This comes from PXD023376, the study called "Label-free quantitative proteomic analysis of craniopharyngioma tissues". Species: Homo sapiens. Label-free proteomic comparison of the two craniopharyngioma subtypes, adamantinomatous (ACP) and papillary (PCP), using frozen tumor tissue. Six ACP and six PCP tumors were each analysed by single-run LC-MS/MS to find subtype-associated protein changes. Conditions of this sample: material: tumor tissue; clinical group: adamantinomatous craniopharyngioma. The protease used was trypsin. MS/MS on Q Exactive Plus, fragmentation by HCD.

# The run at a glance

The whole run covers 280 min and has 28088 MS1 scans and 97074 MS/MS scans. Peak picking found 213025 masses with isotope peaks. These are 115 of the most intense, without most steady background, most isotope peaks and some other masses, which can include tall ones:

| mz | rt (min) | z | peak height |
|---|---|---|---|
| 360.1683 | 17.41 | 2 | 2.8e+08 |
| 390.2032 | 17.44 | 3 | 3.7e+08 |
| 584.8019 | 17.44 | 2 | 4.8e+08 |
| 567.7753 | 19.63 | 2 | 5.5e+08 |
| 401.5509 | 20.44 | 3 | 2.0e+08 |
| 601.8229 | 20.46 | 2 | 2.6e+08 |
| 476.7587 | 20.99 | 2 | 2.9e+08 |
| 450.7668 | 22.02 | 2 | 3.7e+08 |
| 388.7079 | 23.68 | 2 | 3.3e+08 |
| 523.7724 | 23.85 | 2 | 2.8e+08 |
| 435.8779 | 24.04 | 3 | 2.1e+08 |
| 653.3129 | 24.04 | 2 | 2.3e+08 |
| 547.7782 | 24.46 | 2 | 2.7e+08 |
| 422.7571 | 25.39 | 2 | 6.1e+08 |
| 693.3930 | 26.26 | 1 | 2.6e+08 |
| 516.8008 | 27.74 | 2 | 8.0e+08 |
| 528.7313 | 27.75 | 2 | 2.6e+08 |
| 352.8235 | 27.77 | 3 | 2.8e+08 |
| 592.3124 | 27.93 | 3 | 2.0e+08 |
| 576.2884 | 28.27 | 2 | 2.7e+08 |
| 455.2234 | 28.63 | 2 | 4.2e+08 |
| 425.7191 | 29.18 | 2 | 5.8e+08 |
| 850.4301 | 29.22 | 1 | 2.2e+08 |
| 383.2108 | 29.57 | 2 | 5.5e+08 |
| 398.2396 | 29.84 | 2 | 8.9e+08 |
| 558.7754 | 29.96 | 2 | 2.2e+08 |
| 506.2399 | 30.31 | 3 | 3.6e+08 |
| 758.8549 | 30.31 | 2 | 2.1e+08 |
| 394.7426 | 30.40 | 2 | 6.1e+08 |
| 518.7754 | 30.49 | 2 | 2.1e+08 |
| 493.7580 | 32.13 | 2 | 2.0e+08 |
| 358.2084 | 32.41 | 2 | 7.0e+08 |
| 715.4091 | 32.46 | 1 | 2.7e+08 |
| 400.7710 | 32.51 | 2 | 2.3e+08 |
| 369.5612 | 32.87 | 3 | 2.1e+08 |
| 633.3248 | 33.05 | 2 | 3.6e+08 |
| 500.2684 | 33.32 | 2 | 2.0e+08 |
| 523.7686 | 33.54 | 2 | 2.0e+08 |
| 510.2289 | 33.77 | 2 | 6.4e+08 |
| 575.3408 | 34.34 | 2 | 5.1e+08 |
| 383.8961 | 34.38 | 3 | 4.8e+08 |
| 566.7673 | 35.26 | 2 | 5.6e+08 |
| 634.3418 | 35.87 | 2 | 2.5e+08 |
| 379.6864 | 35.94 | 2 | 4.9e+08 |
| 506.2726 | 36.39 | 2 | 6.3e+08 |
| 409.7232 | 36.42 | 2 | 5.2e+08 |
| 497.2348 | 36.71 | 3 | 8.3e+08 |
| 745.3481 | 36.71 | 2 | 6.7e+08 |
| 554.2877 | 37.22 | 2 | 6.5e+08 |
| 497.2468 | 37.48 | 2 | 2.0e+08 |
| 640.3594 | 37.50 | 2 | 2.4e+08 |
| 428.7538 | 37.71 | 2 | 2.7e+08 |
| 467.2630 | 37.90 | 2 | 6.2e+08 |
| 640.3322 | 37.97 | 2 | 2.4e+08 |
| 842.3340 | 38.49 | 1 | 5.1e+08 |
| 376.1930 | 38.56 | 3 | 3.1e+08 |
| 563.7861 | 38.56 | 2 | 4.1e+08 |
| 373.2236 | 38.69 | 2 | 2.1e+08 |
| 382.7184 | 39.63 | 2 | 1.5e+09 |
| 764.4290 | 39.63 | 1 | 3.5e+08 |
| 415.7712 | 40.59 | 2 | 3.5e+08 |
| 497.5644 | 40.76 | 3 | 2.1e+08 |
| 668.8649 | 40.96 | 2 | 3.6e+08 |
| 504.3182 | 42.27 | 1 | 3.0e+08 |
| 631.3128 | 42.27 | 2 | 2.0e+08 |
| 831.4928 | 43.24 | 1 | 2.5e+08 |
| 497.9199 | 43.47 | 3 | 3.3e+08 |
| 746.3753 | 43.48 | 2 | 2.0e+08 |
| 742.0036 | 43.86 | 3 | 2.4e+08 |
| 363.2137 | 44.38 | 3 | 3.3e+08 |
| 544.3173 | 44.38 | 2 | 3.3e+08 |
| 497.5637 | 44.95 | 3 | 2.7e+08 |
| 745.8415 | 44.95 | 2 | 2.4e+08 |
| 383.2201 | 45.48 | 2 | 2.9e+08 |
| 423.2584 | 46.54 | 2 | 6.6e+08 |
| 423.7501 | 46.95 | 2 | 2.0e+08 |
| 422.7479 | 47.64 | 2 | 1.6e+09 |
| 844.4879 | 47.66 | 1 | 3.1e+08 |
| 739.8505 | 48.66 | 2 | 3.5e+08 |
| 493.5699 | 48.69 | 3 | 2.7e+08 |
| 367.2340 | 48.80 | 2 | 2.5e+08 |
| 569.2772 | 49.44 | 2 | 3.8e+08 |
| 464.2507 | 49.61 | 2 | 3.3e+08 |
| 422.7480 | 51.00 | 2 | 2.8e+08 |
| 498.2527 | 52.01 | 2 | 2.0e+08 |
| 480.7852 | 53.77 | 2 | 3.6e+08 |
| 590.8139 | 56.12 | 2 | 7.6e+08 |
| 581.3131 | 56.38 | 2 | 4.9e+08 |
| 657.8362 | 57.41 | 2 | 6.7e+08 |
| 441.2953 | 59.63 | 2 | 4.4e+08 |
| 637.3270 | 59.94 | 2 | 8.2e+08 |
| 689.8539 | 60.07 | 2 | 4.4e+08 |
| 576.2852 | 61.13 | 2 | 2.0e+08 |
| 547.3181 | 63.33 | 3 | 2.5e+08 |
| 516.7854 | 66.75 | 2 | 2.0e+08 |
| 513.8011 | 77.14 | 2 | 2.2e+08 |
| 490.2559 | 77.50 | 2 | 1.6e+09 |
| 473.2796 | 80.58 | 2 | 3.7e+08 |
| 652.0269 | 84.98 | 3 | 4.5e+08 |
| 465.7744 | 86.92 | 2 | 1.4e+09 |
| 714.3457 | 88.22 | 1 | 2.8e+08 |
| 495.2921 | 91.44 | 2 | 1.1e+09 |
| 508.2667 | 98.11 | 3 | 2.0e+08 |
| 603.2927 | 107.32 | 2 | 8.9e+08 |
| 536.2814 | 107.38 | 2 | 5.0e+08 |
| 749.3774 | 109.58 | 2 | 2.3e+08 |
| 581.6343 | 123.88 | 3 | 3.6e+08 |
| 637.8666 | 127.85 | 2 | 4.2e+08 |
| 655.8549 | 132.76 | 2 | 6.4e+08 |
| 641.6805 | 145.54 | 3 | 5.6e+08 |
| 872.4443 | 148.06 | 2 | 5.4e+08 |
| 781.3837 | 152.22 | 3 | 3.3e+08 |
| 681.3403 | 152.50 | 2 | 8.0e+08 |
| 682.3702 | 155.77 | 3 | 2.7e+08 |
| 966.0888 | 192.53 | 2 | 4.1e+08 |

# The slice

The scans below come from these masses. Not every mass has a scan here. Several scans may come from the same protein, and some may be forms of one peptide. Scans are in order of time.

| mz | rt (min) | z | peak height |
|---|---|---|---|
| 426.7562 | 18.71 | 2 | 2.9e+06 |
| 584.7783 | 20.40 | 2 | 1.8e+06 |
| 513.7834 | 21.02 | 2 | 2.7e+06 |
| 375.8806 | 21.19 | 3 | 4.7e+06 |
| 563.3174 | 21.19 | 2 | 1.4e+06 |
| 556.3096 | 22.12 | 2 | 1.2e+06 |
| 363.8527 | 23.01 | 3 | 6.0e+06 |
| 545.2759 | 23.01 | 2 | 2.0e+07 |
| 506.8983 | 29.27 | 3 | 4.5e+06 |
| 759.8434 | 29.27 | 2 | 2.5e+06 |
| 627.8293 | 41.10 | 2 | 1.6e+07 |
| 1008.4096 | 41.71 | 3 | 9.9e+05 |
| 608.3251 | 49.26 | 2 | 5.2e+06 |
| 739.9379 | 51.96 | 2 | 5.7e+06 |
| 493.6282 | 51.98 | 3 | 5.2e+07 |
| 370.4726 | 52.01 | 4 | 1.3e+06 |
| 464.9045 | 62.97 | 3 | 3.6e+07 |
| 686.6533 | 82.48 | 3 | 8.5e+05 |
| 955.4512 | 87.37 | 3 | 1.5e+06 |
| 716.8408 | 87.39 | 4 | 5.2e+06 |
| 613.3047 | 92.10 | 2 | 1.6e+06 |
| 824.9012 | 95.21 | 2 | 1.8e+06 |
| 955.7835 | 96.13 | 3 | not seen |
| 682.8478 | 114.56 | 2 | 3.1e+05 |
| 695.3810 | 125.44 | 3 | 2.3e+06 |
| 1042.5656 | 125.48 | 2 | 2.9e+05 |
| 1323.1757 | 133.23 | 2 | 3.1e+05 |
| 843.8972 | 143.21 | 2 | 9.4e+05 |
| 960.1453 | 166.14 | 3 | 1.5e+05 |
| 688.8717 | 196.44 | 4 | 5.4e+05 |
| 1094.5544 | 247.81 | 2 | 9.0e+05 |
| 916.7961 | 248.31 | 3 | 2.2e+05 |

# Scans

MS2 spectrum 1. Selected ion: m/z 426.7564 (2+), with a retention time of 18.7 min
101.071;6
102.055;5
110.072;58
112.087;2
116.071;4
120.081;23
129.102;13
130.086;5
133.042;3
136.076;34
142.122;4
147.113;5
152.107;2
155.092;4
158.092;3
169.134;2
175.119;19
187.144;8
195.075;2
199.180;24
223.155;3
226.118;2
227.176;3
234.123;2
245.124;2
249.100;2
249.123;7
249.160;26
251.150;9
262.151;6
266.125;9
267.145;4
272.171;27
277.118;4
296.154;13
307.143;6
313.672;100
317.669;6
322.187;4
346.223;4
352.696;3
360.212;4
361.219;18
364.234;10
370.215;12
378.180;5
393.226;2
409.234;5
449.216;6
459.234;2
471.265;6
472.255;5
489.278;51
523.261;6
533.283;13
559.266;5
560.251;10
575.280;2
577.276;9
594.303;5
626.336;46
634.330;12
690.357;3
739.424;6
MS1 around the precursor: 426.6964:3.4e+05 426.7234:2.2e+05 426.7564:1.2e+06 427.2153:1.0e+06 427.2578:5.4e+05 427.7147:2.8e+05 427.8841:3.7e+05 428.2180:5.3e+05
Putative peptide: LLHQVSR
Reliability: firm
From: Beta-1,4-galactosyltransferase 4 (B4GALT4, O60513)
What each peak is: 175.119 = y1; 262.151 = y2; 361.219 = y3; 489.278 = y4; 626.336 = y5; 313.672 = y5²⁺; 739.424 = y6; 370.215 = y6²⁺; 227.176 = b2; 364.234 = b3; 158.092 = y1-NH3; 245.124 = y2-NH3; 471.265 = y4-H2O; 472.255 = y4-NH3; 346.223 = b3-H2O; 199.180 = a2; 223.155 = LH-CO internal; 251.150 = LH internal; 266.125 = HQ internal; 101.071 = imm(Q); 110.072 = imm(H); 112.087 = imm(R-NH3)

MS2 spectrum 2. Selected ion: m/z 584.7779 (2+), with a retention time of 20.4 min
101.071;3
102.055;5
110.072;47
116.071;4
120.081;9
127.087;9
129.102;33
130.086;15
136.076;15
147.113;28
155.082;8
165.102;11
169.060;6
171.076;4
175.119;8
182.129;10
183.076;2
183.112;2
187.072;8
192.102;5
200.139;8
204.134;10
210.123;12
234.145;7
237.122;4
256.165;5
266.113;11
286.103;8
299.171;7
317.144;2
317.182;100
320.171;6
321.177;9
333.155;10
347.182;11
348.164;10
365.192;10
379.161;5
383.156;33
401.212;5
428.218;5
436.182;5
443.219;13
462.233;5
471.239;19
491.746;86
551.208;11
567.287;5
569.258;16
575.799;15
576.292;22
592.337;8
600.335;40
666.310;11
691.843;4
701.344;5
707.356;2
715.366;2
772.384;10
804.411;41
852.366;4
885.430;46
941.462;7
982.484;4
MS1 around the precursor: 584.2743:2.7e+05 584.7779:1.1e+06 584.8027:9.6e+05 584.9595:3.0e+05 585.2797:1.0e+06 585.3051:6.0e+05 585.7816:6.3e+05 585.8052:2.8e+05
Putative peptide: EGPP[Oxidation]GDP[Oxidation]GLP[Oxidation]GK
Reliability: fair
From: Collagen alpha-1(VII) chain (COL7A1, Q02388) (or a close relative), if the peptide is right
What each peak is: 147.113 = y1; 204.134 = y2; 317.182 = y3; 600.335 = y6; 715.366 = y7; 772.384 = y8; 885.430 = y9; 443.219 = y9²⁺; 982.484 = y10; 491.746 = y10²⁺; 187.072 = b2; 852.366 = b9; 129.102 = y1-H2O; 130.086 = y1-NH3; 299.171 = y3-H2O; 169.060 = b2-H2O; 266.113 = b3-H2O; 379.161 = b4-H2O; 436.182 = b5-H2O; 551.208 = b6-H2O; 102.055 = a1; 127.087 = GP-CO internal; 155.082 = GP internal; 171.076 = P[Oxidation]G internal; 286.103 = P[Oxidation]GD internal; 383.156 = PP[Oxidation]GD internal; 569.258 = P[Oxidation]GDP[Oxidation]GL internal

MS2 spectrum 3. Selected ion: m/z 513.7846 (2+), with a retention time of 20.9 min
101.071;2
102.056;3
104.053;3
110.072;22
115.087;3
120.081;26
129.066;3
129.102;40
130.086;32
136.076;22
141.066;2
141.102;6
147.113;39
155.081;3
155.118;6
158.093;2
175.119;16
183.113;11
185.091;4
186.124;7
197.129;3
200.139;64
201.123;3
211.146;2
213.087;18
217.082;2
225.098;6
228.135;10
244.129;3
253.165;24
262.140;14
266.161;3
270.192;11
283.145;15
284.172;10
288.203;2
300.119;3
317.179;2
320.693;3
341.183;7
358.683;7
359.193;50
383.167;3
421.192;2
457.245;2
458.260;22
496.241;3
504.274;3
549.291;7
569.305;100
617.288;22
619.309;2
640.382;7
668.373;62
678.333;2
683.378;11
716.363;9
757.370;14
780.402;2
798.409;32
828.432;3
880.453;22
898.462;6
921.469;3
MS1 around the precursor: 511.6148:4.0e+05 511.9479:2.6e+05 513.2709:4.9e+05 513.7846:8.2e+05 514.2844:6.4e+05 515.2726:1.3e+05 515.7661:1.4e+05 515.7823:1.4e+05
Putative peptide: LRPSDVPDK
Reliability: firm
From: Ectonucleotide pyrophosphatase/phosphodiesterase family member 1 (ENPP1, P22413)
What each peak is: 147.113 = y1; 262.140 = y2; 359.193 = y3; 458.260 = y4; 757.370 = y7; 457.245 = y8²⁺; 270.192 = b2; 569.305 = b5; 668.373 = b6; 880.453 = b8; 129.102 = y1-H2O; 130.086 = y1-NH3; 244.129 = y2-H2O; 341.183 = y3-H2O; 253.165 = b2-NH3; 640.382 = a6; 185.091 = PS internal; 197.129 = VP internal; 213.087 = PD internal; 300.119 = PSD internal; 496.241 = PSDVP internal

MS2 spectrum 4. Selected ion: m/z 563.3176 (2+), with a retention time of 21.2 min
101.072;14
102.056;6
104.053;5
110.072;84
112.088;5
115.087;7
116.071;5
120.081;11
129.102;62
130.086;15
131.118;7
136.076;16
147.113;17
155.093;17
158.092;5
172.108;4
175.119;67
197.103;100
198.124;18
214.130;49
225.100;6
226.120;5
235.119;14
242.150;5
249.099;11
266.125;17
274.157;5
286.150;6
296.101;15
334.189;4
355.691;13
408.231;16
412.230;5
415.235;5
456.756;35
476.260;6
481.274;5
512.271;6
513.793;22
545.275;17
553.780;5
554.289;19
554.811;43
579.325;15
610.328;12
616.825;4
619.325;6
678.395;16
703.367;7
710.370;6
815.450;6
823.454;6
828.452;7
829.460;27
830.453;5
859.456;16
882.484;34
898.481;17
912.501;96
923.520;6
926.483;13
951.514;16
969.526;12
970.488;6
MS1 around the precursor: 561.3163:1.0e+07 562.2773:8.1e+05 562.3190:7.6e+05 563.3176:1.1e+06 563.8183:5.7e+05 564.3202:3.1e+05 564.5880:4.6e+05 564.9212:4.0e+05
Putative peptide: GRPHVYLQR
Reliability: firm
From: Uncharacterized protein KIAA2013 (KIAA2013, Q8IYS2)
What each peak is: 175.119 = y1; 579.325 = y4; 678.395 = y5; 815.450 = y6; 408.231 = y6²⁺; 912.501 = y7; 456.756 = y7²⁺; 214.130 = b2; 274.157 = b5²⁺; 710.370 = b6; 355.691 = b6²⁺; 823.454 = b7; 412.230 = b7²⁺; 951.514 = b8; 476.260 = b8²⁺; 158.092 = y1-NH3; 286.150 = y2-NH3; 197.103 = b2-NH3; 923.520 = a8; 554.811 = precursor-NH3²⁺; 235.119 = PH internal; 242.150 = LQ internal; 334.189 = PHV internal; 101.072 = imm(Q); 110.072 = imm(H); 112.088 = imm(R-NH3); 136.076 = imm(Y)

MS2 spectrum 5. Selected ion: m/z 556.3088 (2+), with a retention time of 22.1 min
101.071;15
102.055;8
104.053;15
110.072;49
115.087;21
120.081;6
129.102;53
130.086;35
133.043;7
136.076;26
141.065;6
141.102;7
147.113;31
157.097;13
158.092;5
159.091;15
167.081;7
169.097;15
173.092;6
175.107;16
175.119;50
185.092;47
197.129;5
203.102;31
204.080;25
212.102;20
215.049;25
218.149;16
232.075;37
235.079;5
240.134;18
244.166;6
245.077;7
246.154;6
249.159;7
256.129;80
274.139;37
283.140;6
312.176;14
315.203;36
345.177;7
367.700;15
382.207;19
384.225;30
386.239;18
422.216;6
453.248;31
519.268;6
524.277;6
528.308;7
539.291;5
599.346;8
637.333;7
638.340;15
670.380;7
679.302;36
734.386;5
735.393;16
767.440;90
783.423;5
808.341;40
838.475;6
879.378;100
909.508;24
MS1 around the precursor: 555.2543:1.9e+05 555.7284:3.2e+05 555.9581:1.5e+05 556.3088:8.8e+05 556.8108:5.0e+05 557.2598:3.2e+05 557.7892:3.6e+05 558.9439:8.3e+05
Putative peptide: TTAAPAAAAAPAK
Reliability: firm
From: Large ribosomal subunit protein uL10 (RPLP0, P05388) (or a close relative)
What each peak is: 147.113 = y1; 218.149 = y2; 315.203 = y3; 386.239 = y4; 528.308 = y6; 599.346 = y7; 670.380 = y8; 767.440 = y9; 384.225 = y9²⁺; 838.475 = y10; 909.508 = y11; 203.102 = b2; 274.139 = b3; 345.177 = b4; 129.102 = y1-H2O; 130.086 = y1-NH3; 185.092 = b2-H2O; 256.129 = b3-H2O; 637.333 = b8-H2O; 175.107 = a2; 240.134 = AAP internal; 382.207 = PAAAA internal; 453.248 = PAAAAA internal

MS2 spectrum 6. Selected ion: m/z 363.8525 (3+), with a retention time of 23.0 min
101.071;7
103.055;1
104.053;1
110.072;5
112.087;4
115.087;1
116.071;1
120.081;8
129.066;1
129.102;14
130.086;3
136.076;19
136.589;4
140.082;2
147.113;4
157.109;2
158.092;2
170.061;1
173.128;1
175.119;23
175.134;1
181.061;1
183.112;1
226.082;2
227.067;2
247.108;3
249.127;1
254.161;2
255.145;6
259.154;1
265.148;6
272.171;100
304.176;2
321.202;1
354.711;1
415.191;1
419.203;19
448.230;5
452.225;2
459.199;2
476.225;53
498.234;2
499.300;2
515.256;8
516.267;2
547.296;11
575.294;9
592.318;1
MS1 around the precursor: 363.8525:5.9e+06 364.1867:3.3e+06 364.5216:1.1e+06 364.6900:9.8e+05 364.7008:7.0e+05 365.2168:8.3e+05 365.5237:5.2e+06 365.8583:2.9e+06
Putative peptide: RFDGVQDPR
Reliability: firm
From: Membrane-associated progesterone receptor component 1 (PGRMC1, O00264)
What each peak is: 175.119 = y1; 272.171 = y2; 136.589 = y2²⁺; 515.256 = y4; 304.176 = b2; 419.203 = b3; 476.225 = b4; 575.294 = b5; 157.109 = y1-H2O; 158.092 = y1-NH3; 254.161 = y2-H2O; 255.145 = y2-NH3; 498.234 = y4-NH3; 249.127 = y4-H2O²⁺; 459.199 = b4-NH3; 448.230 = a4; 547.296 = a5; 101.071 = imm(Q); 112.087 = imm(R-NH3); 120.081 = imm(F)

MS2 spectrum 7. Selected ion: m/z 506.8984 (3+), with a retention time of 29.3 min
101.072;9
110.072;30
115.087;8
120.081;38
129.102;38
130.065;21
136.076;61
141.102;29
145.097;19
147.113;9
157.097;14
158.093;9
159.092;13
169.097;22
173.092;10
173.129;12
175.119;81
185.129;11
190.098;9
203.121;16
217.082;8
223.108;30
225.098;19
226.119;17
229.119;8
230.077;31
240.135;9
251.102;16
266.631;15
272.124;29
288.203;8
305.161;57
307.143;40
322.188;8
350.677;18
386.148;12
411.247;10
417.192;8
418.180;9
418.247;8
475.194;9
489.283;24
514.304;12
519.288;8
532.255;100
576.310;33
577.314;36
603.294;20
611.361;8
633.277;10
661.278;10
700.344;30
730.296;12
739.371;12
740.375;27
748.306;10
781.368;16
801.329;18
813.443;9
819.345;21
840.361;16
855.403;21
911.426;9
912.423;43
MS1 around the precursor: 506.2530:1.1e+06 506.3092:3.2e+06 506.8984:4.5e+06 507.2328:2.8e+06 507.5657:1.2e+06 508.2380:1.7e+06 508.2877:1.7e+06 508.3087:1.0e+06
Putative peptide: SYSHWSAPAPQC[Carbamidomethyl]K
Reliability: firm
From: C4b-binding protein alpha chain (C4BPA, P04003)
What each peak is: 147.113 = y1; 307.143 = y2; 532.255 = y4; 266.631 = y4²⁺; 603.294 = y5; 700.344 = y6; 350.677 = y6²⁺; 251.102 = b2; 475.194 = b4; 661.278 = b5; 748.306 = b6; 819.345 = b7; 129.102 = y1-H2O; 417.192 = y3-H2O; 418.180 = y3-NH3; 730.296 = b6-H2O; 801.329 = b7-H2O; 223.108 = a2; 633.277 = a5; 240.135 = APA internal; 386.148 = PQC[Carbamidomethyl] internal; 101.072 = imm(Q); 110.072 = imm(H); 136.076 = imm(Y); 159.092 = imm(W)

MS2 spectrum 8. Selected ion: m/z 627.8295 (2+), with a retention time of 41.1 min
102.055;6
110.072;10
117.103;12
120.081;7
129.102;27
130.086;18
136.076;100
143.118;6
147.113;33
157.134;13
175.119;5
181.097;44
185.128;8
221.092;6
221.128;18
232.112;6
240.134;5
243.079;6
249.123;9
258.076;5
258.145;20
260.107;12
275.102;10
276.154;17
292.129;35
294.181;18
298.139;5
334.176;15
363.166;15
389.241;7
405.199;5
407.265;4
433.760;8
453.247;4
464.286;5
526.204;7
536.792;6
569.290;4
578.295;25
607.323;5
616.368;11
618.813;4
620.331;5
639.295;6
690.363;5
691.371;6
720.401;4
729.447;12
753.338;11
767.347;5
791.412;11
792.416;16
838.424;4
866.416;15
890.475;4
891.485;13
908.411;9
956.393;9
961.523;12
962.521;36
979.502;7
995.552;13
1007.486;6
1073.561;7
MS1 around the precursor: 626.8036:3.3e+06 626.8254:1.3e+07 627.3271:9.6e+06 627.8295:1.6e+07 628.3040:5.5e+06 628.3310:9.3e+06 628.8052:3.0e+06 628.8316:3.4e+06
Putative peptide: VC[Carbamidomethyl]EHLNLLEK
Reliability: firm
From: Band 4.1-like protein 2 (EPB41L2, O43491) (or a close relative)
What each peak is: 147.113 = y1; 276.154 = y2; 389.241 = y3; 616.368 = y5; 729.447 = y6; 433.760 = y7²⁺; 995.552 = y8; 578.295 = y9²⁺; 260.107 = b2; 526.204 = b4; 639.295 = b5; 753.338 = b6; 866.416 = b7; 979.502 = b8; 129.102 = y1-H2O; 130.086 = y1-NH3; 258.145 = y2-H2O; 569.290 = y9-H2O²⁺; 232.112 = a2; 838.424 = a7; 618.813 = precursor-H2O²⁺; 102.055 = imm(E); 110.072 = imm(H)

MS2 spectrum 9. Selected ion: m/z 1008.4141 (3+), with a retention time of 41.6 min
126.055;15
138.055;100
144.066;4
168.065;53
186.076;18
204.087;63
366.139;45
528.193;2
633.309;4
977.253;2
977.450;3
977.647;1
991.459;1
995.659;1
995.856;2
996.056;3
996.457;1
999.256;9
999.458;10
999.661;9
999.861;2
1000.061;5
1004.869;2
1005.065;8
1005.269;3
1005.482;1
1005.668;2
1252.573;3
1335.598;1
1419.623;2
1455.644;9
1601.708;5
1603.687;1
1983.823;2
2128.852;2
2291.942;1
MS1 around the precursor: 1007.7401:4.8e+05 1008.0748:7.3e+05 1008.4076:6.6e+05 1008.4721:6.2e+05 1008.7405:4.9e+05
Putative peptide: N[Glycan:HexNAc4Hex5Fuc1]FTAADWGQSR at M+2
Reliability: good
From: Collagen alpha-1(VI) chain (COL6A1, P12109)
What each peak is: 633.309 = y5; 991.459 = y9; 138.055 = HexNAc fragment oxonium; 144.066 = HexNAc fragment oxonium; 168.065 = HexNAc-2H2O oxonium; 186.076 = HexNAc-H2O oxonium; 204.087 = HexNAc oxonium; 366.139 = HexHexNAc oxonium; 528.193 = Hex2HexNAc oxonium; 1252.573 = Y0; 1455.644 = Y1; 1601.708 = Y1+Fuc

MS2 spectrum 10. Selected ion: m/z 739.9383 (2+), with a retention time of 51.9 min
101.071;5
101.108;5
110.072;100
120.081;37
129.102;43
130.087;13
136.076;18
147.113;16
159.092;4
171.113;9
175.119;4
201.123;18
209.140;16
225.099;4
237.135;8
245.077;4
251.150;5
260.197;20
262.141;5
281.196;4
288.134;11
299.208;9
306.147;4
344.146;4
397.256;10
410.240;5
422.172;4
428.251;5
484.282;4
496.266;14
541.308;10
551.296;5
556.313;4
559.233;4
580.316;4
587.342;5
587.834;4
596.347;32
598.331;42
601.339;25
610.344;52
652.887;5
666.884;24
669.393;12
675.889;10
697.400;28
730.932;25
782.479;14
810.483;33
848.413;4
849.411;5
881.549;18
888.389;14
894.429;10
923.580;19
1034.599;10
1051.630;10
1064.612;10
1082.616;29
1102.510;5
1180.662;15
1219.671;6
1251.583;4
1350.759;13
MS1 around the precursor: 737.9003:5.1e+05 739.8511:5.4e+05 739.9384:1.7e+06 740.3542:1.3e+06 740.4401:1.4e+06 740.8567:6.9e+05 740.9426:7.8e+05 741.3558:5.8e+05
Putative peptide: KGLEQLLVGGSHLK
Reliability: firm
From: Collagen alpha-1(VI) chain (COL6A1, P12109)
What each peak is: 147.113 = y1; 260.197 = y2; 397.256 = y3; 484.282 = y4; 541.308 = y5; 598.331 = y6; 697.400 = y7; 810.483 = y8; 923.580 = y9; 1051.630 = y10; 1180.662 = y11; 1350.759 = y13; 675.889 = y13²⁺; 299.208 = b3; 428.251 = b4; 556.313 = b5; 669.393 = b6; 782.479 = b7; 881.549 = b8; 1082.616 = b11; 1219.671 = b12; 610.344 = b12²⁺; 666.884 = b13²⁺; 129.102 = y1-H2O; 130.087 = y1-NH3; 580.316 = y6-H2O; 1034.599 = y10-NH3; 281.196 = b3-H2O; 410.240 = b4-H2O; 1064.612 = b11-H2O; 601.339 = b12-H2O²⁺; 101.108 = a1; 730.932 = precursor-H2O²⁺; 171.113 = GL internal; 225.099 = SH internal; 251.150 = HL internal; 101.071 = imm(Q); 110.072 = imm(H)

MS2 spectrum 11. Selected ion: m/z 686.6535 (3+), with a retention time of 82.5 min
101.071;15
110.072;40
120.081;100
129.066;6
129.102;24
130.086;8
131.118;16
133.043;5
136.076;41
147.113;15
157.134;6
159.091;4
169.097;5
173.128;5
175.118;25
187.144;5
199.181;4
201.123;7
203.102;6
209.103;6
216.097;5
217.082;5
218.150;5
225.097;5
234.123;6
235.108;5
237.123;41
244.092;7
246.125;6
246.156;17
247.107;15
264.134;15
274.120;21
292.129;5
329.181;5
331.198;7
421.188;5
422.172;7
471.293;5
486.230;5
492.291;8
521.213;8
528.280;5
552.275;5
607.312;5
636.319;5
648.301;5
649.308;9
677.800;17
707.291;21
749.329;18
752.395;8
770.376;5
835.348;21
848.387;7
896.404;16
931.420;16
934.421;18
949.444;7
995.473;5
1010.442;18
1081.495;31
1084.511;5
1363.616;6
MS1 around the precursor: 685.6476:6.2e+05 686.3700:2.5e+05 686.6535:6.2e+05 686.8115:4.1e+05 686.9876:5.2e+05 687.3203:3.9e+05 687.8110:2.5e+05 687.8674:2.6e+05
Putative peptide: LYHSEAFTVNFGDTEEAK
Reliability: good
From: Alpha-1-antitrypsin (SERPINA1, P01009)
What each peak is: 147.113 = y1; 218.150 = y2; 749.329 = y7; 896.404 = y8; 1010.442 = y9; 848.387 = b7; 949.444 = b8; 129.102 = y1-H2O; 130.086 = y1-NH3; 201.123 = y2-NH3; 329.181 = y3-H2O; 931.420 = b8-H2O; 110.072 = imm(H); 120.081 = imm(F); 136.076 = imm(Y)

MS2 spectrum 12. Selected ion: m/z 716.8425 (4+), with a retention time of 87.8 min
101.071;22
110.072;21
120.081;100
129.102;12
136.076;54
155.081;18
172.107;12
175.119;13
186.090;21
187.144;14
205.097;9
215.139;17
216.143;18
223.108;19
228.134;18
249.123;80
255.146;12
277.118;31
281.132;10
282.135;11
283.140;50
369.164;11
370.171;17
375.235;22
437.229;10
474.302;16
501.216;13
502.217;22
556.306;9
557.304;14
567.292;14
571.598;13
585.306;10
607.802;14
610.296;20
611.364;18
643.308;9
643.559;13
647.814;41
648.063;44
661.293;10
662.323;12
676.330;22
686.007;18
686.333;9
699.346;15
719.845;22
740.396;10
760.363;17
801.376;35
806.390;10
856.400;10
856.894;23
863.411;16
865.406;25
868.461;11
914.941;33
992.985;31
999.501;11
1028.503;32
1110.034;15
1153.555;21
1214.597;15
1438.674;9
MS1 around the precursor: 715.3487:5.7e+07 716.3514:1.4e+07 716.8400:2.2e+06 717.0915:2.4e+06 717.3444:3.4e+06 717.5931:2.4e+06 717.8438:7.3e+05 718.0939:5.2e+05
Putative peptide: FEPGQSYAGVVQYSHSQMQEHVSLR
Reliability: firm
From: Collagen alpha-1(VI) chain (COL6A1, P12109)
What each peak is: 175.119 = y1; 375.235 = y3; 474.302 = y4; 611.364 = y5; 740.396 = y6; 868.461 = y7; 999.501 = y8; 1214.597 = y10; 607.802 = y10²⁺; 676.330 = y11²⁺; 1438.674 = y12; 719.845 = y12²⁺; 801.376 = y13²⁺; 865.406 = y14²⁺; 914.941 = y15²⁺; 610.296 = y15³⁺; 992.985 = y17²⁺; 662.323 = y17³⁺; 1028.503 = y18²⁺; 686.007 = y18³⁺; 1110.034 = y19²⁺; 1153.555 = y20²⁺; 863.411 = y23³⁺; 647.814 = y23⁴⁺; 277.118 = b2; 856.400 = y14-H2O²⁺; 856.894 = y14-NH3²⁺; 249.123 = a2; 155.081 = PG internal; 228.134 = VQ internal; 283.140 = PGQ internal; 370.171 = PGQS internal; 101.071 = imm(Q); 110.072 = imm(H); 120.081 = imm(F); 136.076 = imm(Y); 648.063 = y23⁴⁺+i

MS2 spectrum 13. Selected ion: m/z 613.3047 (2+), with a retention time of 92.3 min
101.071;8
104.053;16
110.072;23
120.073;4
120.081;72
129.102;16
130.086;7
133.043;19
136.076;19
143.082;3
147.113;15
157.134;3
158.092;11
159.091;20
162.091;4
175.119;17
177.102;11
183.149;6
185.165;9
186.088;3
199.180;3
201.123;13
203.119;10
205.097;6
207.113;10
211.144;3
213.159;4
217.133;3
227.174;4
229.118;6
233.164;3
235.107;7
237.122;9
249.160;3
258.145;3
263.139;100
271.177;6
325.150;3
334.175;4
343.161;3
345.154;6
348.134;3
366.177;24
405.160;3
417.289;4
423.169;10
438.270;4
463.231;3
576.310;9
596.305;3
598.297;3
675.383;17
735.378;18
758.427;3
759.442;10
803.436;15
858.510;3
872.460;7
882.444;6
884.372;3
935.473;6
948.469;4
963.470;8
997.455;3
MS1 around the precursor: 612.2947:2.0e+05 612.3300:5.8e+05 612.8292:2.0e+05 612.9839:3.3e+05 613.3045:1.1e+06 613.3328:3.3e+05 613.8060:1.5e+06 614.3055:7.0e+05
Putative peptide: EVHPLVQC[Carbamidomethyl]PF
Reliability: good
From: Ectonucleotide pyrophosphatase/phosphodiesterase family member 1 (ENPP1, P22413)
What each peak is: 263.139 = y2; 423.169 = y3; 229.118 = b2; 366.177 = b3; 463.231 = b4; 576.310 = b5; 675.383 = b6; 803.436 = b7; 963.470 = b8; 405.160 = y3-H2O; 201.123 = a2; 935.473 = a8; 183.149 = PL-CO internal; 185.165 = LV-CO internal; 211.144 = PL internal; 213.159 = LV internal; 438.270 = PLVQ internal; 598.297 = PLVQC[Carbamidomethyl] internal; 101.071 = imm(Q); 110.072 = imm(H); 120.081 = imm(F); 133.043 = imm(C(cam))

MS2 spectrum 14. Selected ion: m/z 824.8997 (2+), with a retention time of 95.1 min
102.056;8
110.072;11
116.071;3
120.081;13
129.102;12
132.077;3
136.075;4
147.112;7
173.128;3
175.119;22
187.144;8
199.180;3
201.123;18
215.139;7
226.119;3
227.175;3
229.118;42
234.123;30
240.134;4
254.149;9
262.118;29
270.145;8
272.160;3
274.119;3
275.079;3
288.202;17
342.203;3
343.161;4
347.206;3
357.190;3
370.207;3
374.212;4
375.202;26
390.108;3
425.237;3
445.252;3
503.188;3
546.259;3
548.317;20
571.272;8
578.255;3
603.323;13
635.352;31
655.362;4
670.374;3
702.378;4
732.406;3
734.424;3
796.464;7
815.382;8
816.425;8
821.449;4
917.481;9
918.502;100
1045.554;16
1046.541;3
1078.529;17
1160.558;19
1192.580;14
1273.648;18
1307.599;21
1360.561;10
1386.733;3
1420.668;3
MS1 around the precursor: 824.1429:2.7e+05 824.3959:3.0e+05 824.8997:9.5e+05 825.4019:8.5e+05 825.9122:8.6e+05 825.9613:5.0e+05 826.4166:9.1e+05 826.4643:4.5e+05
Putative peptide: VELDNC[Carbamidomethyl]PSVSPYLR
Reliability: firm
From: Beta-1,4-galactosyltransferase 4 (B4GALT4, O60513)
What each peak is: 175.119 = y1; 288.202 = y2; 548.317 = y4; 635.352 = y5; 734.424 = y6; 821.449 = y7; 918.502 = y8; 1078.529 = y9; 1192.580 = y10; 1307.599 = y11; 1420.668 = y12; 229.118 = b2; 342.203 = b3; 571.272 = b5; 201.123 = a2; 275.079 = NC[Carbamidomethyl] internal; 343.161 = LDN internal; 390.108 = DNC[Carbamidomethyl] internal; 503.188 = LDNC[Carbamidomethyl] internal; 102.056 = imm(E); 136.075 = imm(Y)

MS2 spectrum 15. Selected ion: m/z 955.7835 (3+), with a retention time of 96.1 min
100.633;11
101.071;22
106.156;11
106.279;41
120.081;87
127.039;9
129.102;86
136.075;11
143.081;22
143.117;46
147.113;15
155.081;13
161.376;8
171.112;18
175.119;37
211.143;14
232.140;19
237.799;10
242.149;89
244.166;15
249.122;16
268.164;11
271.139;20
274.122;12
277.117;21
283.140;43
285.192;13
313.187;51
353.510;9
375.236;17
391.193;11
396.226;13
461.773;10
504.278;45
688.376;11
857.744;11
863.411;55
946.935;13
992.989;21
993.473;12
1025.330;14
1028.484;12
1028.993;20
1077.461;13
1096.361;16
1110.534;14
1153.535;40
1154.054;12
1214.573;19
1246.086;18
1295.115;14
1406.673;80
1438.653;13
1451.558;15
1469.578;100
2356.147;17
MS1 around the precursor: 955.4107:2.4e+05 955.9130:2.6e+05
Relative to scan 12, this peptide measures about 0.99 Da heavier. Recurring here: that scan's b2, y1, y3 and y10. Moved by the same mass, divided by the ion's charge: scan 12's y17²⁺ to 993.473, y18²⁺ to 1028.993, y19²⁺ to 1110.534, y20²⁺ to 1154.054.
Putative peptide: FEPGQSYAGVVQ[Deamidated]YSHSQMQEHVSLR
Reliability: tentative
Other possibilities: FEPGQSYAGVVQYSHSQMQ[Deamidated]EHVSLR [speculative]; FEPGQSYAGVVQYSHSQMQEHVSLR at M+1 [speculative]; FEPGQSYAGVVQYSHSQ[Deamidated]MQEHVSLR [speculative]
From: Collagen alpha-1(VI) chain (COL6A1, P12109), if the peptide is right
What each peak is (first sequence): 175.119 = y1; 375.236 = y3; 1214.573 = y10; 993.473 = y17²⁺; 1028.993 = y18²⁺; 1110.534 = y19²⁺; 1154.054 = y20²⁺; 1295.115 = y23²⁺; 277.117 = b2; 249.122 = a2; 101.071 = imm(Q); 120.081 = imm(F); 136.075 = imm(Y)

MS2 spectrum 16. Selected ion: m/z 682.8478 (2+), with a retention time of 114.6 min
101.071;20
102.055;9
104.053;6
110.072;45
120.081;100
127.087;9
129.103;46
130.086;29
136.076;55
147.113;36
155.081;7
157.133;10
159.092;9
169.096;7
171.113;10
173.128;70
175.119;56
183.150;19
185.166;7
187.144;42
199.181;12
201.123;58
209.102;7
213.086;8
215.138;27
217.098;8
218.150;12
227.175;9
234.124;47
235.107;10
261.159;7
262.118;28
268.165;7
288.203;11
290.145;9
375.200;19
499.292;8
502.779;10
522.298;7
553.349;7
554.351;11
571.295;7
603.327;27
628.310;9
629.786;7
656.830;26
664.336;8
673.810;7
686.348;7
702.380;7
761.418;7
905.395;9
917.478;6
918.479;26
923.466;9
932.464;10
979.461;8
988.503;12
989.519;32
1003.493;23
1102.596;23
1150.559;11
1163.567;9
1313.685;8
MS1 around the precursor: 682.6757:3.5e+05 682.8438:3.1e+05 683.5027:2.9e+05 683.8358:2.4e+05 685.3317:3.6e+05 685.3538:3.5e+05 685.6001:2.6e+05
Putative peptide: none found

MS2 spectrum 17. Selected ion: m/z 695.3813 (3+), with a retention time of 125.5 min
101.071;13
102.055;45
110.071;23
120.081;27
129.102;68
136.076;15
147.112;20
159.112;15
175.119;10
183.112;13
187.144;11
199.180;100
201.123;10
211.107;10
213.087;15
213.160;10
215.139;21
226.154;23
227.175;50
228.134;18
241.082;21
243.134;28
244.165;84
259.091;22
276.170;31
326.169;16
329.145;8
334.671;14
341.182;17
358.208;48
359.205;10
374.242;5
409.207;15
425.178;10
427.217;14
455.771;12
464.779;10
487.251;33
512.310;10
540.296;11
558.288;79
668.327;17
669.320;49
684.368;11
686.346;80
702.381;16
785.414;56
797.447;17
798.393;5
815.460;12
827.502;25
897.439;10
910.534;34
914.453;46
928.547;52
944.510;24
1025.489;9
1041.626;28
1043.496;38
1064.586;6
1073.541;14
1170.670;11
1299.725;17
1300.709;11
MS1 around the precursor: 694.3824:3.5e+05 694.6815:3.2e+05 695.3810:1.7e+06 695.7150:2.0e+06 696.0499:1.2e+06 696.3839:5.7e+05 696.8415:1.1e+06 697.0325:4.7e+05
Putative peptide: LIFKPDLTLEEVQAENPK
Reliability: firm
From: Beta-1,4-galactosyltransferase 4 (B4GALT4, O60513)
What each peak is: 147.112 = y1; 244.165 = y2; 358.208 = y3; 487.251 = y4; 558.288 = y5; 686.346 = y6; 785.414 = y7; 914.453 = y8; 1043.496 = y9; 227.175 = b2; 374.242 = b3; 827.502 = b7; 928.547 = b8; 464.779 = b8²⁺; 1041.626 = b9; 1170.670 = b10; 1299.725 = b11; 129.102 = y1-H2O; 226.154 = y2-H2O; 341.182 = y3-NH3; 668.327 = y6-H2O; 669.320 = y6-NH3; 334.671 = y6-H2O²⁺; 897.439 = y8-NH3; 1025.489 = y9-H2O; 910.534 = b8-H2O; 455.771 = b8-H2O²⁺; 512.310 = b9-H2O²⁺; 199.180 = a2; 187.144 = LT-CO internal; 213.087 = PD internal; 215.139 = LT internal; 228.134 = VQ internal; 241.082 = EE-H2O internal; 243.134 = LE internal; 259.091 = EE internal; 276.170 = FK internal; 326.169 = PDL internal; 329.145 = QAE internal; 427.217 = PDLT internal; 101.071 = imm(Q); 102.055 = imm(E); 120.081 = imm(F)

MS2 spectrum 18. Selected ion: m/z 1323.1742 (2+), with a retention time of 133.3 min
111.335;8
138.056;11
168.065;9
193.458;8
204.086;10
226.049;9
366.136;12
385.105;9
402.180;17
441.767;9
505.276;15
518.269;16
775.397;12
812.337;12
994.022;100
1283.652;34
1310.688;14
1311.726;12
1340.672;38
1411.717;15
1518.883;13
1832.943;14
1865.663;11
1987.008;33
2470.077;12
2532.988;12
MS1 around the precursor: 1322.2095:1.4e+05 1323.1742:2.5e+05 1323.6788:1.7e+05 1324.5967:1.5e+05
Putative peptide: C[Carbamidomethyl]LQLGSPGPGPVAAGPGPASVSGLAAGSGR
Reliability: good
From: Uncharacterized protein KIAA2013 (KIAA2013, Q8IYS2)
What each peak is: 518.269 = y6; 775.397 = y9; 1283.652 = y15; 1340.672 = y16; 1411.717 = y17; 1832.943 = y22; 1987.008 = y24; 994.022 = y24²⁺; 402.180 = b3; 505.276 = PGPGPV internal

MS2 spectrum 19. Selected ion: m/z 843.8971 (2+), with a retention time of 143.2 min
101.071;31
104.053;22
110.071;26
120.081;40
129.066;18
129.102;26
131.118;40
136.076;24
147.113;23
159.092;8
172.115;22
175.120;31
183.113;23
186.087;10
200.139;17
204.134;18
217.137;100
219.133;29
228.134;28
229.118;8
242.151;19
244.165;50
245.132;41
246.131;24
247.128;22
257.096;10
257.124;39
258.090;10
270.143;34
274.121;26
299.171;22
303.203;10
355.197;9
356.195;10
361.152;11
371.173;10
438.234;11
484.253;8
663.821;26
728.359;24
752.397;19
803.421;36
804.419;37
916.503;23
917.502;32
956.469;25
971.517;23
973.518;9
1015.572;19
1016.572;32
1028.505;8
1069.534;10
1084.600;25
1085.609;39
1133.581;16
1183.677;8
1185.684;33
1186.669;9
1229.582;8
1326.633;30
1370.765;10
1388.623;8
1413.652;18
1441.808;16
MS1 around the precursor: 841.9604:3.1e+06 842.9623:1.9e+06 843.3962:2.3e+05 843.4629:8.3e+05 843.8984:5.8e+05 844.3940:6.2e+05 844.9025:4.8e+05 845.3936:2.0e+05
Putative peptide: LC[Carbamidomethyl]SPC[Carbamidomethyl]LIDYDFVGK
Reliability: firm
From: Carbohydrate sulfotransferase 8 (CHST8, Q9H2A9)
What each peak is: 147.113 = y1; 204.134 = y2; 303.203 = y3; 728.359 = y6; 956.469 = y8; 1229.582 = y10; 1326.633 = y11; 663.821 = y11²⁺; 274.121 = b2; 361.152 = b3; 129.102 = y1-H2O; 371.173 = PC[Carbamidomethyl]L internal; 484.253 = PC[Carbamidomethyl]LI internal; 120.081 = imm(F); 136.076 = imm(Y)

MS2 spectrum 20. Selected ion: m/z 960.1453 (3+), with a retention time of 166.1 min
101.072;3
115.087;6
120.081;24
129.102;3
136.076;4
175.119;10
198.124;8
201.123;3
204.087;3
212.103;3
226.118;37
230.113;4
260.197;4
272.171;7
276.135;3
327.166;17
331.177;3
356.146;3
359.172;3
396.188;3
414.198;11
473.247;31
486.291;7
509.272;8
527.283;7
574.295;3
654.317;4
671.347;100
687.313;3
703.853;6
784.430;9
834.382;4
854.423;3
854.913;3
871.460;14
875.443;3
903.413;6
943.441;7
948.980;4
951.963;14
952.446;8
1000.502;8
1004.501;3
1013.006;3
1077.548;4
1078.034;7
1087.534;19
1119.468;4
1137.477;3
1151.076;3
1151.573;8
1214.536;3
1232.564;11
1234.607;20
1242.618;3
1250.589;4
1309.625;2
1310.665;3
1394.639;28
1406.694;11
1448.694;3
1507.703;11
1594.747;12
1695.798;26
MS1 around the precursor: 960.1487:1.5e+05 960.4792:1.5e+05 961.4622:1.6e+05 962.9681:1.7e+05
Putative peptide: RPSVFERLGPSTGSTAETQC[Carbamidomethyl]RNWLK at M+1
Reliability: tentative
From: Zinc finger CCCH domain-containing protein 13 (ZC3H13, Q5T200), if the peptide is right
What each peak is: 260.197 = y2; 1004.501 = y7; 1234.607 = y9; 1406.694 = y11; 703.853 = y11²⁺; 1309.625 = b23²⁺; 129.102 = y1-H2O; 1087.534 = y8-H2O; 1310.665 = b12-NH3; 1151.076 = b21-NH3²⁺; 101.072 = imm(Q); 120.081 = imm(F); 1151.573 = b21-NH3²⁺+i

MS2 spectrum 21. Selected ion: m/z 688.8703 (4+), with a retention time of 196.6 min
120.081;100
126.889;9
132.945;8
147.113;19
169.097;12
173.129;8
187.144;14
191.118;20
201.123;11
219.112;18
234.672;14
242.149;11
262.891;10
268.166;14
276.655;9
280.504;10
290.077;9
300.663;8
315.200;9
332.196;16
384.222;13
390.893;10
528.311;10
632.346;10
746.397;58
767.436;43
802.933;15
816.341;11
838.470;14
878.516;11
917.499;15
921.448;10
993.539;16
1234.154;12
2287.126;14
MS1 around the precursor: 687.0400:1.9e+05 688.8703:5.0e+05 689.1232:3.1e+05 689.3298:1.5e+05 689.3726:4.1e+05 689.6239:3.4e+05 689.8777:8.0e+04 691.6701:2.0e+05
Relative to scan 5, this peptide measures about 1640.85 Da heavier. Recurring here: that scan's y1, y3, y6, y9, y9²⁺ and y10.
Putative peptide: AFLADPSAFVAAAPVAAATTAAPAAAAAPAK
Reliability: tentative
From: Large ribosomal subunit protein uL10 (RPLP0, P05388), if the peptide is right
What each peak is: 147.113 = y1; 315.200 = y3; 528.311 = y6; 767.436 = y9; 384.222 = y9²⁺; 838.470 = y10; 219.112 = b2; 332.196 = b3; 201.123 = y2-NH3; 993.539 = y12-NH3; 191.118 = a2; 169.097 = AP internal; 242.149 = VAA internal; 268.166 = APV internal; 120.081 = imm(F)

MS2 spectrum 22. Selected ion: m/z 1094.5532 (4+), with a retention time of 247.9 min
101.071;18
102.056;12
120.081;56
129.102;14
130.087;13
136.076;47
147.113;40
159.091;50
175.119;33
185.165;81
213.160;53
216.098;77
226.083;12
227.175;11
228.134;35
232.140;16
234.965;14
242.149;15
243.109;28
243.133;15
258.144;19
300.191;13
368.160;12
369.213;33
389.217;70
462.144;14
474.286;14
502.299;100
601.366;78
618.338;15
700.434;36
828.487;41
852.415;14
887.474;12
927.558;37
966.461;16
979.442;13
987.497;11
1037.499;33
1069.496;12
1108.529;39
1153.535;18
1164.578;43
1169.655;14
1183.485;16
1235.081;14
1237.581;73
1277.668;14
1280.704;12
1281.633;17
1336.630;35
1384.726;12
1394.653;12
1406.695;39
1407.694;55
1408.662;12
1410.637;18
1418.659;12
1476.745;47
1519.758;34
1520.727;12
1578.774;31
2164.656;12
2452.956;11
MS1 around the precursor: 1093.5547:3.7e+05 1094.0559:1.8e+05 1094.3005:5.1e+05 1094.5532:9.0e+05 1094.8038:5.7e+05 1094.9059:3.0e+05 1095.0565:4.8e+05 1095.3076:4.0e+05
Putative peptide: LVSSVFELQQLVEGHQESYLLC[Carbamidomethyl]WDQSQNQVQVVLNQK at M+2
Reliability: fair
From: RUS family member 1 (RUSF1, Q96GQ5), if the peptide is right
What each peak is: 147.113 = y1; 389.217 = y3; 502.299 = y4; 601.366 = y5; 700.434 = y6; 828.487 = y7; 927.558 = y8; 1169.655 = y10; 213.160 = b2; 300.191 = b3; 129.102 = y1-H2O; 130.087 = y1-NH3; 258.144 = y2-NH3; 1280.704 = y11-NH3; 1281.633 = y21-NH3²⁺; 369.213 = b4-H2O; 185.165 = a2; 216.098 = QS internal; 227.175 = LL internal; 228.134 = QV internal; 242.149 = LQ internal; 243.109 = QN internal; 243.133 = EL internal; 462.144 = C[Carbamidomethyl]WD internal; 101.071 = imm(Q); 102.056 = imm(E); 120.081 = imm(F); 136.076 = imm(Y); 159.091 = imm(W)

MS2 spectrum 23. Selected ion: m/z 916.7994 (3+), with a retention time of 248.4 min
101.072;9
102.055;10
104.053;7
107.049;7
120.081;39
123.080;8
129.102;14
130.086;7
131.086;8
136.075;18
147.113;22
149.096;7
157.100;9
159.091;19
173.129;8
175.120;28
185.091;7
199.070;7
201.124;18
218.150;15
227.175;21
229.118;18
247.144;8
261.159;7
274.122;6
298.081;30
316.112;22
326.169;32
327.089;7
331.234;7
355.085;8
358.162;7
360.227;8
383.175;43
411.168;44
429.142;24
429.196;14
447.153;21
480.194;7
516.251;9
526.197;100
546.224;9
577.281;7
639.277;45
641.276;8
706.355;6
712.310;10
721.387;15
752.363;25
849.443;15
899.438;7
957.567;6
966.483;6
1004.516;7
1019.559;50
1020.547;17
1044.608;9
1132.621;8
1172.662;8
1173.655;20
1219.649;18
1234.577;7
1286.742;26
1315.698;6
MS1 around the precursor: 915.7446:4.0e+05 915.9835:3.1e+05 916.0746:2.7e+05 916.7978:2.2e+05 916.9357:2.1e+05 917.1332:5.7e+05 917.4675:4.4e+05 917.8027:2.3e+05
Putative peptide: C[Pyro-carbamidomethyl]GPIDLLFVLDSSESIGLQNFEIAK
Reliability: fair
From: Collagen alpha-1(VI) chain (COL6A1, P12109), if the peptide is right
What each peak is: 147.113 = y1; 218.150 = y2; 331.234 = y3; 721.387 = y6; 849.443 = y7; 1019.559 = y9; 1132.621 = y10; 1219.649 = y11; 298.081 = b3; 411.168 = b4; 526.197 = b5; 639.277 = b6; 752.363 = b7; 899.438 = b8; 129.102 = y1-H2O; 130.086 = y1-NH3; 201.124 = y2-NH3; 383.175 = a4; 227.175 = LL internal; 229.118 = ID internal; 247.144 = FV internal; 261.159 = LF internal; 326.169 = PID internal; 360.227 = LFV internal; 101.072 = imm(Q); 102.055 = imm(E); 120.081 = imm(F)

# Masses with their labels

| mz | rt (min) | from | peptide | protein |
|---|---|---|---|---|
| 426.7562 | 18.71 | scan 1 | LLHQVSR | B4GALT4 |
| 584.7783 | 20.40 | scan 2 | EGPP[Oxidation]GDP[Oxidation]GLP[Oxidation]GK (uncertain) | COL7A1 (or a close relative), if the peptide is right |
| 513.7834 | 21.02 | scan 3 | LRPSDVPDK | ENPP1 |
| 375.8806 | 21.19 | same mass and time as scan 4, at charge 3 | GRPHVYLQR | KIAA2013 |
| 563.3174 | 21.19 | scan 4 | GRPHVYLQR | KIAA2013 |
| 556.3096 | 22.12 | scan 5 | TTAAPAAAAAPAK | RPLP0 (or a close relative) |
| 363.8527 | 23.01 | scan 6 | RFDGVQDPR | PGRMC1 |
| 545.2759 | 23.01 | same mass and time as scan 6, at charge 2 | RFDGVQDPR | PGRMC1 |
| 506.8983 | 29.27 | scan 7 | SYSHWSAPAPQC[Carbamidomethyl]K | C4BPA |
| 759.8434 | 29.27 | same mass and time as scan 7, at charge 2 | SYSHWSAPAPQC[Carbamidomethyl]K | C4BPA |
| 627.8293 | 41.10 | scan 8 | VC[Carbamidomethyl]EHLNLLEK | EPB41L2 (or a close relative) |
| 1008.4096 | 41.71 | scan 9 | N[Glycan:HexNAc4Hex5Fuc1]FTAADWGQSR at M+2 | COL6A1 |
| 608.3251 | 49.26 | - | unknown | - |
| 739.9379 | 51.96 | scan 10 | KGLEQLLVGGSHLK | COL6A1 |
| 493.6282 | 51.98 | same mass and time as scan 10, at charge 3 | KGLEQLLVGGSHLK | COL6A1 |
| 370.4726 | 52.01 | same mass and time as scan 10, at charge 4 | KGLEQLLVGGSHLK | COL6A1 |
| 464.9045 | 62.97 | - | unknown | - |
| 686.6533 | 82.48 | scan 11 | LYHSEAFTVNFGDTEEAK | SERPINA1 |
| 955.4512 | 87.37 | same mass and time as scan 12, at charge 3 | FEPGQSYAGVVQYSHSQMQEHVSLR | COL6A1 |
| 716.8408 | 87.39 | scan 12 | FEPGQSYAGVVQYSHSQMQEHVSLR | COL6A1 |
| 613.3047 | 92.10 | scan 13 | EVHPLVQC[Carbamidomethyl]PF | ENPP1 |
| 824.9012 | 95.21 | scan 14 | VELDNC[Carbamidomethyl]PSVSPYLR | B4GALT4 |
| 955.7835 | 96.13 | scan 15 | FEPGQSYAGVVQ[Deamidated]YSHSQMQEHVSLR (uncertain) | COL6A1, if the peptide is right |
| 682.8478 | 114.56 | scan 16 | unknown | - |
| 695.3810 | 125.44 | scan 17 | LIFKPDLTLEEVQAENPK | B4GALT4 |
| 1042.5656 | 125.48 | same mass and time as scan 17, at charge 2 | LIFKPDLTLEEVQAENPK | B4GALT4 |
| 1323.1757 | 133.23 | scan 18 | C[Carbamidomethyl]LQLGSPGPGPVAAGPGPASVSGLAAGSGR | KIAA2013 |
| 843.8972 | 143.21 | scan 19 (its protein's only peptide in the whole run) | LC[Carbamidomethyl]SPC[Carbamidomethyl]LIDYDFVGK | CHST8 (rests on one peptide) |
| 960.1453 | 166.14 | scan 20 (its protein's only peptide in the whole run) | RPSVFERLGPSTGSTAETQC[Carbamidomethyl]RNWLK at M+1 (only a guess) | ZC3H13, if the peptide is right (rests on one peptide) |
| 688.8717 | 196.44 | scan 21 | AFLADPSAFVAAAPVAAATTAAPAAAAAPAK (uncertain) | RPLP0, if the peptide is right |
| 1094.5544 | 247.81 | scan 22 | LVSSVFELQQLVEGHQESYLLC[Carbamidomethyl]WDQSQNQVQVVLNQK at M+2 (uncertain) | RUSF1, if the peptide is right |
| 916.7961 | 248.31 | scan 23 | C[Pyro-carbamidomethyl]GPIDLLFVLDSSESIGLQNFEIAK (uncertain) | COL6A1, if the peptide is right |

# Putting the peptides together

- Scans 1, 14 and 17: 3 peptides of Beta-1,4-galactosyltransferase 4 (B4GALT4, O60513). These scans cover residues 72-85, 90-107 and 304-310 of its 344 residues.
- Scans 3 and 13: 2 peptides of Ectonucleotide pyrophosphatase/phosphodiesterase family member 1 (ENPP1, P22413). These scans cover residues 457-465 and 607-616 of its 925 residues.
- Scans 4 and 18: 2 peptides of Uncharacterized protein KIAA2013 (KIAA2013, Q8IYS2). These scans cover residues 154-183 and 197-205 of its 634 residues.
- Scans 9, 10 and 12: 3 peptides of Collagen alpha-1(VI) chain (COL6A1, P12109). These scans cover residues 135-148, 212-222 and 653-677 of its 1028 residues. Scans 15 and 23 may belong here too.